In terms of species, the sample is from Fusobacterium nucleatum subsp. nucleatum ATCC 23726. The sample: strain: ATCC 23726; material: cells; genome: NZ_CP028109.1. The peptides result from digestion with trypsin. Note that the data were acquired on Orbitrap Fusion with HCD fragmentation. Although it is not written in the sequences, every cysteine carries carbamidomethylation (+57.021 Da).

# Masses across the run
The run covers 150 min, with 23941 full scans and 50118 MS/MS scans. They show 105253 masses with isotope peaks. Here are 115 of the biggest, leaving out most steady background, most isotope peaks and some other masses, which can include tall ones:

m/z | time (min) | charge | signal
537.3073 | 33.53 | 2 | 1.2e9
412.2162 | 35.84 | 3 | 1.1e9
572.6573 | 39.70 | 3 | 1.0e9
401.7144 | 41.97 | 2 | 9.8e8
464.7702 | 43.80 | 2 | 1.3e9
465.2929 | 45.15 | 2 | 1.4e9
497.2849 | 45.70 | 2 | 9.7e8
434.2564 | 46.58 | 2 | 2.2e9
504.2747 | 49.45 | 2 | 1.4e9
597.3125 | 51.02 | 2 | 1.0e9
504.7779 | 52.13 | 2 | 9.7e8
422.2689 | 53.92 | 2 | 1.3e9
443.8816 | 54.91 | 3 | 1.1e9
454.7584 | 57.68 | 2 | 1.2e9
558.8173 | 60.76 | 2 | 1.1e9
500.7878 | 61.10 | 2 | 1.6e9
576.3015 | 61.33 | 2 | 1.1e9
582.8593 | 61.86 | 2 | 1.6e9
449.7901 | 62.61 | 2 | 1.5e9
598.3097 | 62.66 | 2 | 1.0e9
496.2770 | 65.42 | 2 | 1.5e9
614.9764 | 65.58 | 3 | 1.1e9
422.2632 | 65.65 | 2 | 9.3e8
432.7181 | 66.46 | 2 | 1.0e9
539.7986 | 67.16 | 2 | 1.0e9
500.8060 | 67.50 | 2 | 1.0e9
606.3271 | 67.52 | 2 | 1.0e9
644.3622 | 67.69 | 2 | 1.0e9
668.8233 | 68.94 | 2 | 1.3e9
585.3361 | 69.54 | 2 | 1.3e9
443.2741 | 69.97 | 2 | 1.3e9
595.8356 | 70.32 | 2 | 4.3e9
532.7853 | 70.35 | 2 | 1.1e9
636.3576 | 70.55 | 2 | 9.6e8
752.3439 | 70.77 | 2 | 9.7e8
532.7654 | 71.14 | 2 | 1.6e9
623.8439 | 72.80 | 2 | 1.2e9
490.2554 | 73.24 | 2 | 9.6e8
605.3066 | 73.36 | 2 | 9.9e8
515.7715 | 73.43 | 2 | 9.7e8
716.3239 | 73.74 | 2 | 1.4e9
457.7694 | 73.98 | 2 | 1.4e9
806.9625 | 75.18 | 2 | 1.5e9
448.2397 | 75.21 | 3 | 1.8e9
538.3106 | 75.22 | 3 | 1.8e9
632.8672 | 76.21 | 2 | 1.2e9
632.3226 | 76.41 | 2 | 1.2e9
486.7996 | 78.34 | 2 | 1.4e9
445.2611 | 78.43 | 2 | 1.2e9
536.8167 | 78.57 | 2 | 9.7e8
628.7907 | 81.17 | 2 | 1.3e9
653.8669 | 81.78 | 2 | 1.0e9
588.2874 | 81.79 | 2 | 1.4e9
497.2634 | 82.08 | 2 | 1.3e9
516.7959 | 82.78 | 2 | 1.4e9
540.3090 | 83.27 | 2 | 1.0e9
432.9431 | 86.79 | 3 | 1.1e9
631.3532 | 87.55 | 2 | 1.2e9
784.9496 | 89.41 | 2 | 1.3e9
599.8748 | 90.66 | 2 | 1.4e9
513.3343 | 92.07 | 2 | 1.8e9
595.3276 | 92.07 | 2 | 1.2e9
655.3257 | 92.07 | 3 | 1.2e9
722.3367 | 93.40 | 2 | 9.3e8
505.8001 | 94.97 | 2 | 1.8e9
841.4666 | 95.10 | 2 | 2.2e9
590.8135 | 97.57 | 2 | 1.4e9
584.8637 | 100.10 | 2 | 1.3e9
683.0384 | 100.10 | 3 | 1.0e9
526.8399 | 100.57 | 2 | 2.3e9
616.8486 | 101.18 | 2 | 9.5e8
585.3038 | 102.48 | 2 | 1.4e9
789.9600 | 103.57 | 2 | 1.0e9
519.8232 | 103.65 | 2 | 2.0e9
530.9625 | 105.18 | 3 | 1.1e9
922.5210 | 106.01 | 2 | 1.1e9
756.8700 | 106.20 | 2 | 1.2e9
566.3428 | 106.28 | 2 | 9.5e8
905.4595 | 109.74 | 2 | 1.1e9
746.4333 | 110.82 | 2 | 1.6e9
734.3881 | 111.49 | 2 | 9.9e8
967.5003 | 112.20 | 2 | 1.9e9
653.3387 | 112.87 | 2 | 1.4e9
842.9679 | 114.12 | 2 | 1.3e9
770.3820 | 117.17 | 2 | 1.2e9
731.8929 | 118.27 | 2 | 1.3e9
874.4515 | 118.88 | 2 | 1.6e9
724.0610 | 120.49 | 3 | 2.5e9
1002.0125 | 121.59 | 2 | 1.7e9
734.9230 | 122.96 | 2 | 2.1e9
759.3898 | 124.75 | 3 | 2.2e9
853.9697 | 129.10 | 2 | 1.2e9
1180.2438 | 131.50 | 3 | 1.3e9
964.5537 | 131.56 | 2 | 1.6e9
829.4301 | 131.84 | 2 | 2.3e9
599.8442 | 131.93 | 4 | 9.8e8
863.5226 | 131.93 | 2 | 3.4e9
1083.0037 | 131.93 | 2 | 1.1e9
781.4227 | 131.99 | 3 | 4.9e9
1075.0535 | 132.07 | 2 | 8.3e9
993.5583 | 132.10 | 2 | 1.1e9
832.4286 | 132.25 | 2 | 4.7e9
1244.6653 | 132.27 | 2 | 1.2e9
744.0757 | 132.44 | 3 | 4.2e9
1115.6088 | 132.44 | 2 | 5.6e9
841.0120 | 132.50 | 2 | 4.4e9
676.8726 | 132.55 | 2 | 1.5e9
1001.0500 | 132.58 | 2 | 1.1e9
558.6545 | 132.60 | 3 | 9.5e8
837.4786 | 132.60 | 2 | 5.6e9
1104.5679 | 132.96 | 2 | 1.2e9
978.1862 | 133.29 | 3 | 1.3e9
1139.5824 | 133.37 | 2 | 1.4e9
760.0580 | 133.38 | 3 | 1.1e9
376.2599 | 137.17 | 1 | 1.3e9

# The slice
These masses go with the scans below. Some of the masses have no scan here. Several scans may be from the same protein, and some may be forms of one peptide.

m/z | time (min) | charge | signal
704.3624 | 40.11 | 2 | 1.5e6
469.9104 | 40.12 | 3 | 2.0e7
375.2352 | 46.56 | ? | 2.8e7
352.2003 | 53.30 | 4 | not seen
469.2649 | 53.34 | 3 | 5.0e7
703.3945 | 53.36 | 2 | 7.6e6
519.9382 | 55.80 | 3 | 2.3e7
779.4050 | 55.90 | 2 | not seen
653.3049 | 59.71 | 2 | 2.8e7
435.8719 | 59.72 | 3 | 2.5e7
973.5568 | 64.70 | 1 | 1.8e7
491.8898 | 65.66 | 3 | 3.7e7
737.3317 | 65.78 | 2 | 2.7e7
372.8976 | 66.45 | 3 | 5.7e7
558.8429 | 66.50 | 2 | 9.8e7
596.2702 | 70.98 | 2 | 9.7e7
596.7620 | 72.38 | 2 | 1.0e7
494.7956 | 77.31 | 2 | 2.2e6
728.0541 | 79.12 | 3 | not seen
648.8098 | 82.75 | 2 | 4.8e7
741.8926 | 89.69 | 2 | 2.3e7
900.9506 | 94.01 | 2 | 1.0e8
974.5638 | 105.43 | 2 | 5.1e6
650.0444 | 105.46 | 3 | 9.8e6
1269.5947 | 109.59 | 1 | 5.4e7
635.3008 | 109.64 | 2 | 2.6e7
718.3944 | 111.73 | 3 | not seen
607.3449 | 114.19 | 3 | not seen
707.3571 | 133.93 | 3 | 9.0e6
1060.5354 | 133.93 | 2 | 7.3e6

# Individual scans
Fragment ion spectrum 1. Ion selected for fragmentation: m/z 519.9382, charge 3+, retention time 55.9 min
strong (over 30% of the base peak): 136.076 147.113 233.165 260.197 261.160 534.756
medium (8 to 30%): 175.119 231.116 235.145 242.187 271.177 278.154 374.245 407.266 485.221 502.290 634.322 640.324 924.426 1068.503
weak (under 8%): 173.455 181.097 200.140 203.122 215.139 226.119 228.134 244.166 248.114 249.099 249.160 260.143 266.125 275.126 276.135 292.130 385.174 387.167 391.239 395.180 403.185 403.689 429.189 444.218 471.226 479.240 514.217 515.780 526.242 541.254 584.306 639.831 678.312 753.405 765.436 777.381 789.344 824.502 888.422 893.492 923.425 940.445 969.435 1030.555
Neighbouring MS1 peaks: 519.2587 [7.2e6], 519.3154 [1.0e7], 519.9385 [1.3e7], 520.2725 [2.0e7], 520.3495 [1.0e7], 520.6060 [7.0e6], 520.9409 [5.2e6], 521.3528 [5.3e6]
Assignment: VYQHHQFQVIMK
Assignment confidence: firm, 99%
Annotated peaks: 147.113 y1, 278.154 y2, 391.239 y3, 765.436 y6, 893.492 y7, 1030.555 y8, 515.780 y8^2+, 584.306 y9^2+, 940.445 b7, 1068.503 b8, 534.756 b8^2+, 260.143 y2-18, 639.831 y10-17^2+, 923.425 b7-17, 526.242 b8-17^2+, 235.145 a2, 403.185 QHH internal, 429.189 YQH internal, 541.254 HQFQ internal, 136.076 imm. Y

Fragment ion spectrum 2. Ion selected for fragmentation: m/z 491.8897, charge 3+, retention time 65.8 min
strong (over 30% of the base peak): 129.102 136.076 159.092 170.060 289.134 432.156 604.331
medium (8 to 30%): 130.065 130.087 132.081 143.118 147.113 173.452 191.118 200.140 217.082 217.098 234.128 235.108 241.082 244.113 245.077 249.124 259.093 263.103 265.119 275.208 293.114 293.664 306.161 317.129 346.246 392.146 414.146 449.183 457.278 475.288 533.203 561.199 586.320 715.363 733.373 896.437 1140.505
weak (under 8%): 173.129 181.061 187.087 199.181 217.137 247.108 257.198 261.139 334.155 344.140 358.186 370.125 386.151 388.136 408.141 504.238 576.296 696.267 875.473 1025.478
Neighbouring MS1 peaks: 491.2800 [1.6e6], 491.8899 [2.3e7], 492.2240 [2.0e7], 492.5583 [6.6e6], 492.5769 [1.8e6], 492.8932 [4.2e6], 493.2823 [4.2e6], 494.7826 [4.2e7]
Assignment: WFDEYEEEAKK
Assignment confidence: firm, 99%
Annotated peaks: 147.113 y1, 275.208 y2, 346.246 y3, 475.288 y4, 604.331 y5, 733.373 y6, 896.437 y7, 1025.478 y8, 1140.505 y9, 334.155 b2, 449.183 b3, 129.102 y1-18, 130.087 y1-17, 257.198 y2-18, 457.278 y4-18, 586.320 y5-18, 293.664 y5-18^2+, 715.363 y6-18, 358.186 y6-18^2+, 504.238 y8-18^2+, 306.161 a2, 200.140 AK internal, 217.082 DE-28 internal, 235.108 FD-28 internal, 241.082 EE-18 internal, 245.077 DE internal, 259.093 EE internal, 263.103 FD internal, 265.119 EY-28 internal, 293.114 EY internal, 370.125 EEE-18 internal, 388.136 EEE internal, 392.146 FDE internal, 408.141 DEY internal, 136.076 imm. Y, 159.092 imm. W

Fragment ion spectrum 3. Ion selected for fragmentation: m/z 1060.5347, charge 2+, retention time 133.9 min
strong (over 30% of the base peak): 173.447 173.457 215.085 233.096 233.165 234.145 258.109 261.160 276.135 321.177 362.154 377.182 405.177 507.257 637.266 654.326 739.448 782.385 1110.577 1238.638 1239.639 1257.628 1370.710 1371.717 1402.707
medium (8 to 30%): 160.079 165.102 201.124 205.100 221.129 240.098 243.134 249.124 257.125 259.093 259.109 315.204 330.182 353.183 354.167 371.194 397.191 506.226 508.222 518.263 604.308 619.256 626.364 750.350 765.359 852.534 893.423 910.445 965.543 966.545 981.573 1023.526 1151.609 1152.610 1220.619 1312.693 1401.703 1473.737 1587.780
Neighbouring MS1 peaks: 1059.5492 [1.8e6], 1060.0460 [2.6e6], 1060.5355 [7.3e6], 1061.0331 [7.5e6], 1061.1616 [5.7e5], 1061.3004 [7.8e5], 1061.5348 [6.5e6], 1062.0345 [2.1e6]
Assignment: MTFQEIIFSLQQFWSSK
Assignment confidence: firm, 99%
Annotated peaks: 234.145 y2, 321.177 y3, 507.257 y4, 654.326 y5, 782.385 y6, 910.445 y7, 1023.526 y8, 1257.628 y10, 1370.710 y11, 233.096 b2, 508.222 b4, 637.266 b5, 750.350 b6, 765.359 y6-17, 893.423 y7-17, 215.085 b2-18, 362.154 b3-18, 619.256 b5-18, 205.100 a2, 353.183 QEI-18 internal, 371.194 QEI internal, 377.182 TFQ internal, 405.177 FQE internal, 506.226 TFQE internal, 518.263 FQEI internal, 1371.717 y11 13C
Probable co-eluting peptide: LFISANAYSGESGTIFSVVR, charge 2, m/z 1059.55; its peaks: 261.160 b2, 965.543 y9, 1151.609 y11, 1238.638 y12, 1401.703 y13

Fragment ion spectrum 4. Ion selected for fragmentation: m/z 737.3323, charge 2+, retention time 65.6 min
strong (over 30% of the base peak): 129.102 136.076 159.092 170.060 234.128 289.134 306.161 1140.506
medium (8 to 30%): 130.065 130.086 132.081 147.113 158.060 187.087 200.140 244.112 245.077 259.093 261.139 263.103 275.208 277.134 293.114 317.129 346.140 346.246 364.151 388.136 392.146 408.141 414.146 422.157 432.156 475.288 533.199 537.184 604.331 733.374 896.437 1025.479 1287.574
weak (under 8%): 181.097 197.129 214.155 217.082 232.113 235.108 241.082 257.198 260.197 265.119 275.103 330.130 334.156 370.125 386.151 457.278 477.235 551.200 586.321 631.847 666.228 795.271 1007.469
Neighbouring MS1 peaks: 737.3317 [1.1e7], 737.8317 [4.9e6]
Same neutral mass as scan 2, at another charge and at about the same time. The peaks in common include that scan's y2, y3, y4, y5, y6, y7, y8 and y9.
Assignment: WFDEYEEEAKK
Assignment confidence: firm, 99%
Annotated peaks: 147.113 y1, 275.208 y2, 346.246 y3, 475.288 y4, 604.331 y5, 733.374 y6, 896.437 y7, 1025.479 y8, 1140.506 y9, 1287.574 y10, 334.156 b2, 129.102 y1-18, 130.086 y1-17, 257.198 y2-18, 457.278 y4-18, 586.321 y5-18, 1007.469 y8-18, 306.161 a2, 200.140 AK internal, 217.082 DE-28 internal, 235.108 FD-28 internal, 241.082 EE-18 internal, 245.077 DE internal, 259.093 EE internal, 263.103 FD internal, 265.119 EY-28 internal, 275.103 EY-18 internal, 293.114 EY internal, 330.130 EEA internal, 370.125 EEE-18 internal, 388.136 EEE internal, 392.146 FDE internal, 408.141 DEY internal, 422.157 EYE internal, 537.184 DEYE internal, 551.200 EYEE internal, 136.076 imm. Y, 159.092 imm. W

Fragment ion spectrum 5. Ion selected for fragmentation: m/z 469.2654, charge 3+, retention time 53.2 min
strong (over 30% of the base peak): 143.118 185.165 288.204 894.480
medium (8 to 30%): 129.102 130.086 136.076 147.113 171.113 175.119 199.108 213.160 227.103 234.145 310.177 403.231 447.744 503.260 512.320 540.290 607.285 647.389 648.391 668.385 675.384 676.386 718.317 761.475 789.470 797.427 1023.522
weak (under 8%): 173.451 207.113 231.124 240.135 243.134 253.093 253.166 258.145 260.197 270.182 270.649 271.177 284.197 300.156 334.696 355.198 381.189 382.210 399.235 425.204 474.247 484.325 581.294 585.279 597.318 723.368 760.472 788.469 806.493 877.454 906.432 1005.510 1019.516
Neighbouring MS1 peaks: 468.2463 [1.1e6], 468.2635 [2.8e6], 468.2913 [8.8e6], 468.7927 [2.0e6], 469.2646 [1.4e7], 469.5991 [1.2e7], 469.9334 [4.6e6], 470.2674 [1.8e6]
Assignment: VLGIEPEKHDIR
Assignment confidence: firm, 99%
Annotated peaks: 175.119 y1, 288.204 y2, 403.231 y3, 540.290 y4, 270.649 y4^2+, 668.385 y5, 334.696 y5^2+, 797.427 y6, 894.480 y7, 447.744 y7^2+, 1023.522 y8, 597.318 y10^2+, 213.160 b2, 270.182 b3, 271.177 y2-17, 877.454 y7-17, 1005.510 y8-18, 503.260 y8-18^2+, 185.165 a2, 143.118 LG-28 internal, 171.113 LG internal, 199.108 EP-28 internal, 227.103 EP internal, 240.135 EK-18 internal, 243.134 IE internal, 253.093 HD internal, 258.145 EK internal, 284.197 LGI internal, 300.156 GIE internal, 355.198 PEK internal, 381.189 KHD internal, 607.285 PEKHD internal

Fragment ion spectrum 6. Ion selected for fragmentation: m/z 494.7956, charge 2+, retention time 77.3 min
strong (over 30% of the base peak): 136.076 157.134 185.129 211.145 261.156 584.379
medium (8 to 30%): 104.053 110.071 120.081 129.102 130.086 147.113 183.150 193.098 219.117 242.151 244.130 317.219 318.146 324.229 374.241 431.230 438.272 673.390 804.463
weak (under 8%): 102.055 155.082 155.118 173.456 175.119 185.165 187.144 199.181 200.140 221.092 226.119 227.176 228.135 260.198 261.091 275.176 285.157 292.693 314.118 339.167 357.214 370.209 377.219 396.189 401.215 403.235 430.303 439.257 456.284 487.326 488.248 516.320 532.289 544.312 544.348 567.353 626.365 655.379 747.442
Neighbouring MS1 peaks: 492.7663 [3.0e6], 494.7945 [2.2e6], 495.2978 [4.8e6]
Assignment: ALGYPLLNK
Assignment confidence: firm, 99%
Annotated peaks: 147.113 y1, 261.156 y2, 374.241 y3, 487.326 y4, 584.379 y5, 292.693 y5^2+, 747.442 y6, 804.463 y7, 185.129 b2, 242.151 b3, 129.102 y1-18, 130.086 y1-17, 244.130 y2-17, 357.214 y3-17, 567.353 y5-17, 157.134 a2, 183.150 PL-28 internal, 193.098 GY-28 internal, 199.181 LL-28 internal, 200.140 LN-28 internal, 211.145 PL internal, 221.092 GY internal, 227.176 LL internal, 228.135 LN internal, 318.146 GYP internal, 324.229 PLL internal, 431.230 LGYP internal, 438.272 PLLN internal, 136.076 imm. Y

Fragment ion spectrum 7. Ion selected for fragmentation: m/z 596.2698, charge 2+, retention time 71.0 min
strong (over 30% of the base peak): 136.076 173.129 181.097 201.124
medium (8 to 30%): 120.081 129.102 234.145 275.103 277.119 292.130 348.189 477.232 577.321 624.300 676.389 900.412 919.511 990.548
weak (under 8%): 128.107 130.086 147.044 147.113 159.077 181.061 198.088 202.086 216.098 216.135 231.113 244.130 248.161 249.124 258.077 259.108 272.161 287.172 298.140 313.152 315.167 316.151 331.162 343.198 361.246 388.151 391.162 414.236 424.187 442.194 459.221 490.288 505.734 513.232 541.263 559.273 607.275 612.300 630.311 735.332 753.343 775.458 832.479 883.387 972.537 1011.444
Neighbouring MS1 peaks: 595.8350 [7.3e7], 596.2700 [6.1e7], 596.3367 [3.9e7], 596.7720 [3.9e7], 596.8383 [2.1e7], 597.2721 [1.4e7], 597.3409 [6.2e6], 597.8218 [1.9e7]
Assignment: YQFEFENSK
Assignment confidence: firm, 99%
Annotated peaks: 147.113 y1, 234.145 y2, 348.189 y3, 477.232 y4, 624.300 y5, 753.343 y6, 900.412 y7, 292.130 b2, 129.102 y1-18, 130.086 y1-17, 216.135 y2-18, 331.162 y3-17, 459.221 y4-18, 607.275 y5-17, 735.332 y6-18, 883.387 y7-17, 442.194 y7-17^2+, 1011.444 y8-17, 505.734 y8-18^2+, 275.103 b2-17, 391.162 FEN internal, 424.187 FEF internal, 120.081 imm. F, 136.076 imm. Y
Probable co-eluting peptide: TVASGVVSEITK, charge 2, m/z 595.84; its peaks: 201.124 b2, 248.161 y2, 272.161 b3, 361.246 y3, 490.288 y4, 577.321 y5, 676.389 y6, 775.458 y7, 832.479 y8, 919.511 y9, 990.548 y10

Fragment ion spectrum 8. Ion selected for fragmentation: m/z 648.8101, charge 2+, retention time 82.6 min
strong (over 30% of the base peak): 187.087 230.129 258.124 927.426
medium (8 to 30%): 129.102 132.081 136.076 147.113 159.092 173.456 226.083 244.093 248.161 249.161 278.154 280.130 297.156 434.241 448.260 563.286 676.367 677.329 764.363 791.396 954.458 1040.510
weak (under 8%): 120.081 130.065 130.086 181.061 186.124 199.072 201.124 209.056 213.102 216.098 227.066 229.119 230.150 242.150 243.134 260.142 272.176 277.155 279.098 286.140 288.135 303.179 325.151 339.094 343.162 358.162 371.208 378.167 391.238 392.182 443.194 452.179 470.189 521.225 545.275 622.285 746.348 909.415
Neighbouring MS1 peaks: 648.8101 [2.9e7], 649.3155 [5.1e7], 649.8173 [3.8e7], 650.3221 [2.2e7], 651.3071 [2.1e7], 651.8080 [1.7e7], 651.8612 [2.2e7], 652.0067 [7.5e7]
Assignment: ENVYDLEWTK
Assignment confidence: firm, 99%
Annotated peaks: 147.113 y1, 248.161 y2, 434.241 y3, 563.286 y4, 676.367 y5, 791.396 y6, 954.458 y7, 244.093 b2, 343.162 b3, 129.102 y1-18, 130.086 y1-17, 230.150 y2-18, 545.275 y4-18, 226.083 b2-18, 227.066 b2-17, 325.151 b3-18, 216.098 a2, 358.162 DLE internal, 378.167 VYD internal, 392.182 YDL internal, 521.225 YDLE internal, 136.076 imm. Y, 159.092 imm. W

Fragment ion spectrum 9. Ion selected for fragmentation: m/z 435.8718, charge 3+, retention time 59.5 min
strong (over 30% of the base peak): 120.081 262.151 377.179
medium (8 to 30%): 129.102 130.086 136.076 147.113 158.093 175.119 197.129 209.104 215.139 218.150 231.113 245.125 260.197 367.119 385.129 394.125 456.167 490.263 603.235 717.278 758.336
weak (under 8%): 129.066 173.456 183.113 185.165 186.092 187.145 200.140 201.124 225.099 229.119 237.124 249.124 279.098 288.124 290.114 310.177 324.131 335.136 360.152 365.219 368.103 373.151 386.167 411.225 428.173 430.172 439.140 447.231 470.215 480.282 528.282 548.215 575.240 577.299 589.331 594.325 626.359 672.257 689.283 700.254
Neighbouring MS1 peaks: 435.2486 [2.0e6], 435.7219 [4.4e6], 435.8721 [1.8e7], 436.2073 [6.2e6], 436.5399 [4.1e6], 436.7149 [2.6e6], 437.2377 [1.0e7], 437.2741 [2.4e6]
Assignment: CSHAFNVLDSR
Assignment confidence: firm, 99%
Annotated peaks: 175.119 y1, 262.151 y2, 377.179 y3, 490.263 y4, 589.331 y5, 385.129 b3, 456.167 b4, 603.235 b5, 717.278 b6, 158.093 y1-17, 245.125 y2-17, 360.152 y3-17, 237.124 y4-17^2+, 367.119 b3-18, 700.254 b6-17, 428.173 a4, 575.240 a5, 689.283 a6, 201.124 LD-28 internal, 209.104 HA internal, 225.099 SH internal, 229.119 LD internal, 470.215 HAFN internal, 120.081 imm. F

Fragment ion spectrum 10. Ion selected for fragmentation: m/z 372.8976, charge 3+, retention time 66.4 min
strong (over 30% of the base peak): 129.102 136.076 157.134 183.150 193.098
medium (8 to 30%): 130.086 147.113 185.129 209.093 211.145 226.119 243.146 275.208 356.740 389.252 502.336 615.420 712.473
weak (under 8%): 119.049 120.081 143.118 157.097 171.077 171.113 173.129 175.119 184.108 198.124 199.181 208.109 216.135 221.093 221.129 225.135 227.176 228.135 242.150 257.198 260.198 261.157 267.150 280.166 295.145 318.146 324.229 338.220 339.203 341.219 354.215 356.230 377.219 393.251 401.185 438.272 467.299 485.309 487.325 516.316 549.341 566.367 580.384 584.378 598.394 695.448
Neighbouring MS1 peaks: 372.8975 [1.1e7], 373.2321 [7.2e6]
Relative to scan 6, the neutral mass is about 128.09 Da heavier. Shared peaks include scan 6's b2, b3 and y1. Shifted by that mass, divided by the ion's charge: scan 6's y2 to 389.252 (y3 here), y3 to 502.336 (y4 here), y4 to 615.420 (y5 here), y5 to 712.473 (y6 here), y5^2+ to 356.740 (y6^2+ here).
Assignment: ALGYPLLNKK
Assignment confidence: firm, 99%
Annotated peaks: 147.113 y1, 275.208 y2, 389.252 y3, 502.336 y4, 615.420 y5, 712.473 y6, 356.740 y6^2+, 438.272 y7^2+, 185.129 b2, 242.150 b3, 129.102 y1-18, 130.086 y1-17, 257.198 y2-18, 485.309 y4-17, 598.394 y5-17, 695.448 y6-17, 157.134 a2, 143.118 LG-28 internal, 171.113 LG internal, 183.150 PL-28 internal, 193.098 GY-28 internal, 199.181 LL-28 internal, 211.145 PL internal, 221.093 GY internal, 227.176 LL internal, 228.135 LN internal, 243.146 NK internal, 318.146 GYP internal, 324.229 PLL internal, 341.219 LLN internal, 356.230 LNK internal, 566.367 PLLNK internal, 136.076 imm. Y

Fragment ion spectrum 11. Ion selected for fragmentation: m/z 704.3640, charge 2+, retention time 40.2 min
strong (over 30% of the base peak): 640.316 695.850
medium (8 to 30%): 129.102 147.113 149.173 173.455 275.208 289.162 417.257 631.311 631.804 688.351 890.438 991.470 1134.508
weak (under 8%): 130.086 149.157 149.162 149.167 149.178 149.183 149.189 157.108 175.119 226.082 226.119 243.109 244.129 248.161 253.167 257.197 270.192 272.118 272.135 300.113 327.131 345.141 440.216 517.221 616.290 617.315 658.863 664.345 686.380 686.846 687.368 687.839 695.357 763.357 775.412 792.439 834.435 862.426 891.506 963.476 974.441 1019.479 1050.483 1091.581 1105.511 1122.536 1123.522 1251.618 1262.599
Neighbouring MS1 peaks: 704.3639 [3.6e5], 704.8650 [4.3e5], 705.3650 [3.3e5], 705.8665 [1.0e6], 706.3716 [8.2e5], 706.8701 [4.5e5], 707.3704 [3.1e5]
Assignment: RCAEVFVENRK
Assignment confidence: firm, 99%
Annotated peaks: 147.113 y1, 417.257 y3, 792.439 y6, 891.506 y7, 1091.581 y9, 1251.618 y10, 517.221 b4, 616.290 b5, 763.357 b6, 862.426 b7, 991.470 b8, 1105.511 b9, 631.311 b10^2+, 129.102 y1-18, 130.086 y1-17, 775.412 y6-17, 300.113 b2-17, 974.441 b8-17, 834.435 a7, 963.476 a8, 695.357 precursor-18^2+, 695.850 precursor-17^2+

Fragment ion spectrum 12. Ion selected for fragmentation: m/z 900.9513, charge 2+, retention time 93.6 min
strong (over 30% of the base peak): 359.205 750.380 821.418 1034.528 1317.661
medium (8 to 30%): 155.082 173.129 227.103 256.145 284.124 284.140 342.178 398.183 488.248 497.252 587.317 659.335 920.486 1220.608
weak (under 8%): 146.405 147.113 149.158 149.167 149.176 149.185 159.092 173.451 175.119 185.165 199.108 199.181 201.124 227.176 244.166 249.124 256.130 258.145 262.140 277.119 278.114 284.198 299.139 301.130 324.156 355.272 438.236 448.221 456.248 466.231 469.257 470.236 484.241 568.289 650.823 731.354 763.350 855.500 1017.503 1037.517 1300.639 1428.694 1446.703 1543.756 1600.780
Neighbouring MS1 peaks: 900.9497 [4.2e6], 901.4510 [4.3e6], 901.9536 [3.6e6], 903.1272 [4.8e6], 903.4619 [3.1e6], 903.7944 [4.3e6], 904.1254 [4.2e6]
Assignment: SLGPEPWNVAYVEPSR
Assignment confidence: firm, 99%
Annotated peaks: 175.119 y1, 359.205 y3, 488.248 y4, 587.317 y5, 750.380 y6, 821.418 y7, 920.486 y8, 1034.528 y9, 1220.608 y10, 1317.661 y11, 659.335 y11^2+, 1446.703 y12, 1543.756 y13, 1600.780 y14, 201.124 b2, 258.145 b3, 484.241 b5, 342.178 y3-17, 470.236 y4-18, 1017.503 y9-17, 1300.639 y11-17, 650.823 y11-17^2+, 1428.694 y12-18, 466.231 b5-18, 173.129 a2, 456.248 a5, 155.082 GP internal, 199.108 PE-28 internal, 227.103 PE internal, 256.145 PW-28 internal, 284.124 GPE internal, 284.140 PW internal, 301.130 WN internal, 324.156 PEP internal, 398.183 PWN internal, 448.221 NVAY internal, 497.252 PWNV internal, 568.289 PWNVA internal, 731.354 PWNVAY internal, 159.092 imm. W

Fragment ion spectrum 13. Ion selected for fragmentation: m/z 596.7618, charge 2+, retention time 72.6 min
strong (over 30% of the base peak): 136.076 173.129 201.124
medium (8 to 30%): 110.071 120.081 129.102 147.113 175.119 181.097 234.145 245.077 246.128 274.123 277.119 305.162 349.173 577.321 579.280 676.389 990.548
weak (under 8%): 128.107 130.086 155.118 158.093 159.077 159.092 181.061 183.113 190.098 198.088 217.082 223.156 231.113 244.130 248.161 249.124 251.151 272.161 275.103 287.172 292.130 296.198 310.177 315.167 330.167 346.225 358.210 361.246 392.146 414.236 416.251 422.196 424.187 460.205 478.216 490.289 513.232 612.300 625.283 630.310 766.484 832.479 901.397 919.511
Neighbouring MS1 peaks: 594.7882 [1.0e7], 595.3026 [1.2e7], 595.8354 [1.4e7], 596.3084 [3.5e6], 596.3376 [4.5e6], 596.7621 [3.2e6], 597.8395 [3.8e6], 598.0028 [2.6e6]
Relative to scan 7, this peptide measures about 0.98 Da heavier. Shared peaks include that scan's b2, y1 and y2. Shifted by that mass: that scan's y3 to 349.173, y4 to 478.216, y5 to 625.283, y7 to 901.397.
Assignment: YQFEFEN[+0.9840]SK
Assignment confidence: firm, 99%
Annotated peaks: 147.113 y1, 234.145 y2, 349.173 y3, 478.216 y4, 625.283 y5, 901.397 y7, 292.130 b2, 129.102 y1-18, 130.086 y1-17, 460.205 y4-18, 274.123 b2-18, 275.103 b2-17, 392.146 FEN[+0.9840] internal, 424.187 FEF internal, 120.081 imm. F, 136.076 imm. Y

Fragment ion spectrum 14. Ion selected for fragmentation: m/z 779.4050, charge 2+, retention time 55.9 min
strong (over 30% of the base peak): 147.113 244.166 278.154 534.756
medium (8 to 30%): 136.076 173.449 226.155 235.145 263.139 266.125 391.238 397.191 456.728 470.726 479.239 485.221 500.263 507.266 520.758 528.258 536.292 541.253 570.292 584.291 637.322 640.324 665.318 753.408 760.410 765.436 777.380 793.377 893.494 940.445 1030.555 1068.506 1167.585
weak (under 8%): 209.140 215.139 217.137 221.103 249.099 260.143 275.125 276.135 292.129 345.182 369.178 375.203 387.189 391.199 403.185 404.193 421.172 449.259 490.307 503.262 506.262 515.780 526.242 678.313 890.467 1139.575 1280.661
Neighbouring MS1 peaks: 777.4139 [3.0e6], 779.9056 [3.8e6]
The same neutral mass as scan 1, at another charge and at about the same time. Recurring here: that scan's b8^2+, y1, y2, y3, y6, y7, y8 and y8^2+.
Assignment: VYQHHQFQVIMK
Assignment confidence: firm, 99%
Annotated peaks: 147.113 y1, 278.154 y2, 391.238 y3, 490.307 y4, 765.436 y6, 893.494 y7, 1030.555 y8, 515.780 y8^2+, 263.139 b2, 391.199 b3, 528.258 b4, 665.318 b5, 793.377 b6, 397.191 b6^2+, 940.445 b7, 470.726 b7^2+, 1068.506 b8, 534.756 b8^2+, 584.291 b9^2+, 1280.661 b10, 260.143 y2-18, 507.266 y8-17^2+, 526.242 b8-17^2+, 235.145 a2, 500.263 a4, 637.322 a5, 266.125 QH internal, 275.125 HH internal, 276.135 QF internal, 292.129 YQ internal, 375.203 FQV internal, 403.185 QHH internal, 404.193 QFQ internal, 503.262 QFQV internal, 541.253 HQFQ internal, 136.076 imm. Y

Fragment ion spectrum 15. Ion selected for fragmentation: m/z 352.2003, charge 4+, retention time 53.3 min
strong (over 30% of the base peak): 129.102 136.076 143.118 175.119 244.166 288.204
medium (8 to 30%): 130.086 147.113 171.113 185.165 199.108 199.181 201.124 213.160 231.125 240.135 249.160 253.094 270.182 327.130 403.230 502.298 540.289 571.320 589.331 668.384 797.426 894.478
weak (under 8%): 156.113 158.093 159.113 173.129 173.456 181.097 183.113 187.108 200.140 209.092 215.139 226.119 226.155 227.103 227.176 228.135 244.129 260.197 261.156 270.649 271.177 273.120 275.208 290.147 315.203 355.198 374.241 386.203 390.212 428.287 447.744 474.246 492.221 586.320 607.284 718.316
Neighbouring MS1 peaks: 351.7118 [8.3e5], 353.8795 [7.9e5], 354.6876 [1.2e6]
The same neutral mass as scan 5, in a different charge state and at about the same time. Recurring here: scan 5's y2, y3, y4, y4^2+, y5, y6, y7 and y7^2+.
Assignment: VLGIEPEKHDIR
Assignment confidence: firm, 99%
Annotated peaks: 175.119 y1, 288.204 y2, 403.230 y3, 540.289 y4, 270.649 y4^2+, 668.384 y5, 797.426 y6, 894.478 y7, 447.744 y7^2+, 213.160 b2, 270.182 b3, 158.093 y1-17, 271.177 y2-17, 386.203 y3-17, 390.212 y6-18^2+, 185.165 a2, 355.198 PEK internal, 607.284 PEKHD internal

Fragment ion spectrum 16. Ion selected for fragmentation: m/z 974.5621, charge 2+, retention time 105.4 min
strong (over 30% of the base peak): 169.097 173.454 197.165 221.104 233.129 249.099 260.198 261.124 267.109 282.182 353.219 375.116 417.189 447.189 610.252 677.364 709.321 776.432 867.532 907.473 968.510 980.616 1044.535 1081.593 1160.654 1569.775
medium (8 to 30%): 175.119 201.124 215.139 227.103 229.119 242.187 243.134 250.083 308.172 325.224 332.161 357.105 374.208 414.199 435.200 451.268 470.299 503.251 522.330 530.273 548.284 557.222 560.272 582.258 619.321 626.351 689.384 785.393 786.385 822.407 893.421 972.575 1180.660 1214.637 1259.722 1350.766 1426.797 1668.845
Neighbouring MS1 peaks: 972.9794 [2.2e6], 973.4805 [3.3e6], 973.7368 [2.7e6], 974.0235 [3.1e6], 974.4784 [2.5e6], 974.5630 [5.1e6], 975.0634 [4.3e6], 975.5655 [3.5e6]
Assignment: KILDQGLVLPAYDYVLK
Assignment confidence: firm, 99%
Annotated peaks: 260.198 y2, 522.330 y4, 968.510 y8, 1081.593 y9, 1180.660 y10, 1350.766 y12, 242.187 b2, 470.299 b4, 867.532 b8, 980.616 b9, 1426.797 b13
Probable co-eluting peptide: EHPAIAPYLEGGTSIEYSGHLVPEEGLHMVPELYR, charge 4, m/z 973.48; its peaks: 175.119 y1, 267.109 b2, 435.200 b4, 451.268 y3, 548.284 b5, 619.321 b6, 677.364 y5, 776.432 y6, 907.473 y7, 1044.535 y8, 1214.637 y10, 1569.775 y13, 1668.845 y14

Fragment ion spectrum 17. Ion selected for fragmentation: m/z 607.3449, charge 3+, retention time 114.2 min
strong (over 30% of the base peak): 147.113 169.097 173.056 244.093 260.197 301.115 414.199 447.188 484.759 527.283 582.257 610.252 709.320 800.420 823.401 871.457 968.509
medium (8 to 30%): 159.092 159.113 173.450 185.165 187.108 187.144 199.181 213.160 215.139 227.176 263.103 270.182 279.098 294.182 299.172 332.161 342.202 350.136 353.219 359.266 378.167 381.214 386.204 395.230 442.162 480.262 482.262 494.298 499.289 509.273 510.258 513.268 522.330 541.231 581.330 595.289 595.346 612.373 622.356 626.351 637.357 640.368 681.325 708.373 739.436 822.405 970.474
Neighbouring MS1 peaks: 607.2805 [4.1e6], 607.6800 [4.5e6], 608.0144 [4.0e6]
Against scan 16, this peptide measures about 128.10 Da lighter. Recurring here: that scan's y2, y4 and y8. Moved by the same mass: scan 16's b4 to 342.202 (b3 here), b8 to 739.436 (b7 here).
Assignment: ILDQGLVLPAYDYVLK
Assignment confidence: firm, 99%
Annotated peaks: 147.113 y1, 260.197 y2, 359.266 y3, 522.330 y4, 637.357 y5, 800.420 y6, 871.457 y7, 968.509 y8, 484.759 y8^2+, 227.176 b2, 342.202 b3, 527.283 b5, 640.368 b6, 739.436 b7, 509.273 b5-18, 510.258 b5-17, 622.356 b6-18, 199.181 a2, 499.289 a5, 612.373 a6, 270.182 GLV internal, 299.172 QGL internal, 301.115 DQG internal, 332.161 PAY internal, 350.136 AYD internal, 378.167 DYV internal, 414.199 LDQG internal, 442.162 YDY internal, 447.188 PAYD internal, 541.231 YDYV internal, 610.252 PAYDY internal, 709.320 PAYDYV internal
Probable co-eluting peptide: DGAFDIDWFK, charge 2, m/z 607.28; its peaks: 173.056 b2, 244.093 b3, 294.182 y2, 480.262 y3, 595.289 y4, 708.373 y5, 823.401 y6, 970.474 y7

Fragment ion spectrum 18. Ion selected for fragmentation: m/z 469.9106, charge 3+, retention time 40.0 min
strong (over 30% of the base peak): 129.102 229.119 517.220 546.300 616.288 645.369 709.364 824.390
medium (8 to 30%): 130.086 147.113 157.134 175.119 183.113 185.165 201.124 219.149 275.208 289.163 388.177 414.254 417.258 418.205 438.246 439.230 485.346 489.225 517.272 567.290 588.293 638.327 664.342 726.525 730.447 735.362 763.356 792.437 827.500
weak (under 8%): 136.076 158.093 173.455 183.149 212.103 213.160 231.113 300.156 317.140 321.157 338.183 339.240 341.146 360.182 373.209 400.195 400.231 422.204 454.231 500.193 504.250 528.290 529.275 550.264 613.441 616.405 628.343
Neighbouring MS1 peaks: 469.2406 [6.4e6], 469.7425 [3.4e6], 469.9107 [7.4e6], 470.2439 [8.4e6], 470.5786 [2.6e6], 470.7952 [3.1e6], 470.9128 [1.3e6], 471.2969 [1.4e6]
The same neutral mass as scan 11, at another charge and at about the same time. The peaks in common include scan 11's b4, b5, b6, y1, y3 and y6.
Assignment: RCAEVFVENRK
Assignment confidence: firm, 99%
Annotated peaks: 147.113 y1, 417.258 y3, 546.300 y4, 645.369 y5, 792.437 y6, 317.140 b2, 388.177 b3, 517.220 b4, 616.288 b5, 763.356 b6, 129.102 y1-18, 130.086 y1-17, 400.231 y3-17, 528.290 y4-18, 529.275 y4-17, 628.343 y5-17, 500.193 b4-17, 360.182 a3, 489.225 a4, 588.293 a5, 735.362 a6, 400.195 ENR internal
Probable co-eluting peptide: LDAAQTYR, charge 2, m/z 469.24; its peaks: 175.119 y1, 229.119 b2, 300.156 b3, 338.183 y2, 439.230 y3, 567.290 y4, 638.327 y5, 709.364 y6, 824.390 y7

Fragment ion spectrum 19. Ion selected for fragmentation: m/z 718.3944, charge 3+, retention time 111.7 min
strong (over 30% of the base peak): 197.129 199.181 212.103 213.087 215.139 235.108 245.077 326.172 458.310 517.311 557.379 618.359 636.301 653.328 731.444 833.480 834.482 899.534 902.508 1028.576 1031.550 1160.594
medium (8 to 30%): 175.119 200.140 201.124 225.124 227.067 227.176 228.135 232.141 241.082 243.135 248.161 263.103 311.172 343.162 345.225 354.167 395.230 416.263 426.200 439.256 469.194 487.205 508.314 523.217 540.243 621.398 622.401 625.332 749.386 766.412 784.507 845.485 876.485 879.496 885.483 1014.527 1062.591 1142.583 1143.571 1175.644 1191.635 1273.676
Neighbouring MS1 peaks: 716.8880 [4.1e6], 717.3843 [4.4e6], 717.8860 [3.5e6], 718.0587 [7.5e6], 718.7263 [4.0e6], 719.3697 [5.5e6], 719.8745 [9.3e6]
Assignment: no peptide assigned
Several fragments fit a peptide of similar m/z: ILPNVDNLIEEGNLTTQLR, charge 3, m/z 718.06; its peaks: 175.119 y1, 227.176 b2, 416.263 y3, 517.311 y4, 618.359 y5, 731.444 y6, 766.412 b7, 845.485 y7, 879.496 b8, 902.508 y8, 1031.550 y9, 1160.594 y10, 1273.676 y11

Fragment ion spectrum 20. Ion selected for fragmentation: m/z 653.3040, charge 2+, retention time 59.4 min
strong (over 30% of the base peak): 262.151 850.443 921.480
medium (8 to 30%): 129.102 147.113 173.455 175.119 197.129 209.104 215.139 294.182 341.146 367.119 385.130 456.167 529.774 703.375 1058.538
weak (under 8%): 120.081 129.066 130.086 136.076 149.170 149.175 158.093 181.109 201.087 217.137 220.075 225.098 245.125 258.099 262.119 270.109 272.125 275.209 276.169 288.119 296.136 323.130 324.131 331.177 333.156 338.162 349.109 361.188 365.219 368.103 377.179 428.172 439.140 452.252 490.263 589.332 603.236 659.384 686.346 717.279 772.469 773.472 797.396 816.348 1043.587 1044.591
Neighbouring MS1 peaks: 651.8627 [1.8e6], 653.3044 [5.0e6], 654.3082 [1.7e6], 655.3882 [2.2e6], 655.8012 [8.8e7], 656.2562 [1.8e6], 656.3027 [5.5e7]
The same neutral mass as scan 9, in a different charge state and at about the same time. Recurring here: scan 9's b4, b5, b6, y1, y2, y3, y4 and y5.
Assignment: CSHAFNVLDSR
Assignment confidence: firm, 99%
Annotated peaks: 175.119 y1, 262.151 y2, 377.179 y3, 490.263 y4, 589.332 y5, 703.375 y6, 850.443 y7, 921.480 y8, 1058.538 y9, 529.774 y9^2+, 385.130 b3, 456.167 b4, 603.236 b5, 717.279 b6, 816.348 b7, 158.093 y1-17, 245.125 y2-17, 686.346 y6-17, 367.119 b3-18, 220.075 a2, 428.172 a4, 181.109 HA-28 internal, 209.104 HA internal, 225.098 SH internal, 262.119 FN internal, 296.136 SHA internal, 333.156 AFN internal, 361.188 FNV internal, 120.081 imm. F

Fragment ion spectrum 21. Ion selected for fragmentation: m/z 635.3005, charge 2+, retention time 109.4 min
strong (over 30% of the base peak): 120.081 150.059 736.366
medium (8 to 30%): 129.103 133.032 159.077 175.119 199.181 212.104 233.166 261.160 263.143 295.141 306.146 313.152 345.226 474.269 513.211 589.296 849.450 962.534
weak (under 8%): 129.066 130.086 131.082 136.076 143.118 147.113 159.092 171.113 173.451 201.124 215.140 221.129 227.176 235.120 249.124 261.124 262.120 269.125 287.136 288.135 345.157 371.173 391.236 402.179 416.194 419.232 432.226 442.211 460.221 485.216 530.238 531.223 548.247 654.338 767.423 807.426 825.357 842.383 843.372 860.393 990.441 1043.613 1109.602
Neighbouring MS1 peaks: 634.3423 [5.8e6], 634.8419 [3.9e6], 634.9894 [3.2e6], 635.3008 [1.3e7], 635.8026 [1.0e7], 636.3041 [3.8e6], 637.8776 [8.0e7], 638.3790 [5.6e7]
Assignment: GAGTFNPNTFLM
Assignment confidence: firm, 99%
Annotated peaks: 150.059 y1, 263.143 y2, 129.066 b2, 287.136 b4, 548.247 b6, 860.393 b9, 269.125 b4-18, 416.194 b5-18, 530.238 b6-18, 531.223 b6-17, 842.383 b9-18, 843.372 b9-17, 990.441 b10-17, 288.135 GTF-18 internal, 295.141 PNT-18 internal, 306.146 GTF internal, 313.152 PNT internal, 460.221 TFNP internal, 120.081 imm. F

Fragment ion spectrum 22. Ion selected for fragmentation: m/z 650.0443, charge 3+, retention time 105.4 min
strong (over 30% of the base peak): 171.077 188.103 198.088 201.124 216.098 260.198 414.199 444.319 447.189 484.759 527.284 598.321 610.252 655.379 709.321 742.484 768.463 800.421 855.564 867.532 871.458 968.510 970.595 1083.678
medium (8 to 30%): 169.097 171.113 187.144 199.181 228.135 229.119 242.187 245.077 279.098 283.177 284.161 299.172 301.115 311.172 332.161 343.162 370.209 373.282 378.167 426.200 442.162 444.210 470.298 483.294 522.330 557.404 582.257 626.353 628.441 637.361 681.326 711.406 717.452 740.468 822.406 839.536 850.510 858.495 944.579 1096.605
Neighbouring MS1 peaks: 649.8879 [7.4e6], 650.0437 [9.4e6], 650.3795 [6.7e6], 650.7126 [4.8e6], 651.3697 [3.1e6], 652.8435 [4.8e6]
The same neutral mass as scan 16, at another charge and at about the same time. Recurring here: scan 16's b2, b4, b8, y2, y4 and y8.
Assignment: KILDQGLVLPAYDYVLK
Assignment confidence: firm, 99%
Annotated peaks: 260.198 y2, 522.330 y4, 637.361 y5, 800.421 y6, 871.458 y7, 968.510 y8, 484.759 y8^2+, 242.187 b2, 470.298 b4, 655.379 b6, 768.463 b7, 867.532 b8, 850.510 b8-17, 740.468 a7, 839.536 a8, 299.172 QGL internal, 301.115 DQG internal, 332.161 PAY internal, 378.167 DYV internal, 414.199 LDQG internal, 442.162 YDY internal, 447.189 PAYD internal, 610.252 PAYDY internal, 709.321 PAYDYV internal

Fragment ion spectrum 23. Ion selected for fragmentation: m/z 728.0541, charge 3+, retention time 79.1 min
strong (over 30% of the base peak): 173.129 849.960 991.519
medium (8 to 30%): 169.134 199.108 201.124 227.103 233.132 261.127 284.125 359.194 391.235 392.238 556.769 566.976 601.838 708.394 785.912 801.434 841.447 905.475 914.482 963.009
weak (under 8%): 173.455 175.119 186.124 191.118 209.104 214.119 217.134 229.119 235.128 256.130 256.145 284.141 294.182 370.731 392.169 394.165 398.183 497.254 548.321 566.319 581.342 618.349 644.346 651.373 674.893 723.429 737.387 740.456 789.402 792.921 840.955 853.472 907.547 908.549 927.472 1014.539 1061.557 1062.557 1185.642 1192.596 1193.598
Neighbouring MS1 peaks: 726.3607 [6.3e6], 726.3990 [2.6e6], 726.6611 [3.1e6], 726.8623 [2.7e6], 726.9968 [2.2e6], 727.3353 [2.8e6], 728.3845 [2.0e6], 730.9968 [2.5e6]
Against scan 12, the neutral mass is about 381.25 Da heavier. The peaks in common include that scan's b2. Moved by the same mass, divided by the ion's charge: scan 12's y3 to 740.456 (y6 here), y11^2+ to 849.960 (y14^2+ here).
Assignment: SLGPEPWNVAYVEPSRRPK
Assignment confidence: firm, 99%
Annotated peaks: 740.456 y6, 370.731 y6^2+, 566.319 y9^2+, 601.838 y10^2+, 651.373 y11^2+, 708.394 y12^2+, 801.434 y13^2+, 849.960 y14^2+, 914.482 y15^2+, 963.009 y16^2+, 991.519 y17^2+, 201.124 b2, 723.429 y6-17, 1185.642 y10-17, 792.921 y13-17^2+, 840.955 y14-18^2+, 841.447 y14-17^2+, 905.475 y15-18^2+, 173.129 a2, 186.124 NV-28 internal, 199.108 PE-28 internal, 214.119 NV internal, 227.103 PE internal, 229.119 VE internal, 256.145 PW-28 internal, 284.125 GPE internal, 284.141 PW internal, 398.183 PWN internal, 497.254 PWNV internal

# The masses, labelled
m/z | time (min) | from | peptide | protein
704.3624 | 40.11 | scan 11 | RCAEVFVENRK | glyQ
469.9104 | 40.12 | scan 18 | RCAEVFVENRK | glyQ
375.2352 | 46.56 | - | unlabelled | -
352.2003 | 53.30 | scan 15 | VLGIEPEKHDIR | glyQ
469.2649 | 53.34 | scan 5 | VLGIEPEKHDIR | glyQ
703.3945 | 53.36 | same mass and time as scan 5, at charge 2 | VLGIEPEKHDIR | glyQ
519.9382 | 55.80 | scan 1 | VYQHHQFQVIMK | glyQ
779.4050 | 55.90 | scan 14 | VYQHHQFQVIMK | glyQ
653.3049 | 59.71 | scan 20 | CSHAFNVLDSR | glyQ
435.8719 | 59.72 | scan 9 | CSHAFNVLDSR | glyQ
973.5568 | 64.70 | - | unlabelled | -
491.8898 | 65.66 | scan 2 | WFDEYEEEAKK | glyQ
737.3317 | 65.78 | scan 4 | WFDEYEEEAKK | glyQ
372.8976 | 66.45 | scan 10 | ALGYPLLNKK | glyQ
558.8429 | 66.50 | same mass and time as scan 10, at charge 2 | ALGYPLLNKK | glyQ
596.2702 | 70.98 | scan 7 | YQFEFENSK | glyQ
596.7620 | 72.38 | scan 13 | YQFEFEN[+0.9840]SK | glyQ
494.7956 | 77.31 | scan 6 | ALGYPLLNK | glyQ
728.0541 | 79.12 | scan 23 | SLGPEPWNVAYVEPSRRPK | glyQ
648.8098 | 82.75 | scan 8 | ENVYDLEWTK | glyQ
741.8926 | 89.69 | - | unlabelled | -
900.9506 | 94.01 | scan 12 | SLGPEPWNVAYVEPSR | glyQ
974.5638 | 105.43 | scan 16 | KILDQGLVLPAYDYVLK | glyQ
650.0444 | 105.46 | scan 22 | KILDQGLVLPAYDYVLK | glyQ
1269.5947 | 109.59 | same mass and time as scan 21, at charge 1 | GAGTFNPNTFLM | glyQ
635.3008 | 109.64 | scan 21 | GAGTFNPNTFLM | glyQ
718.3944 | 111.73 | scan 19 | unlabelled | -
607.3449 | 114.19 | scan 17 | ILDQGLVLPAYDYVLK | glyQ
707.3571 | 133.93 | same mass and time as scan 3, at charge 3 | MTFQEIIFSLQQFWSSK | glyQ
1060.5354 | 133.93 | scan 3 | MTFQEIIFSLQQFWSSK | glyQ

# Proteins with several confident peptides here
- Scans 1, 2, 3, 4, 5, 6, 7, 8, 9, 10, 11, 12, 13, 14, 15, 16, 17, 18, 20, 21, 22 and 23: 15 peptides of Glycine--tRNA ligase alpha subunit (glyQ, Q8RH45). These scans cover residues 1-17, 30-60, 71-82, 98-109, 172-181, 190-198, 212-249 and 270-290 of its 290 residues.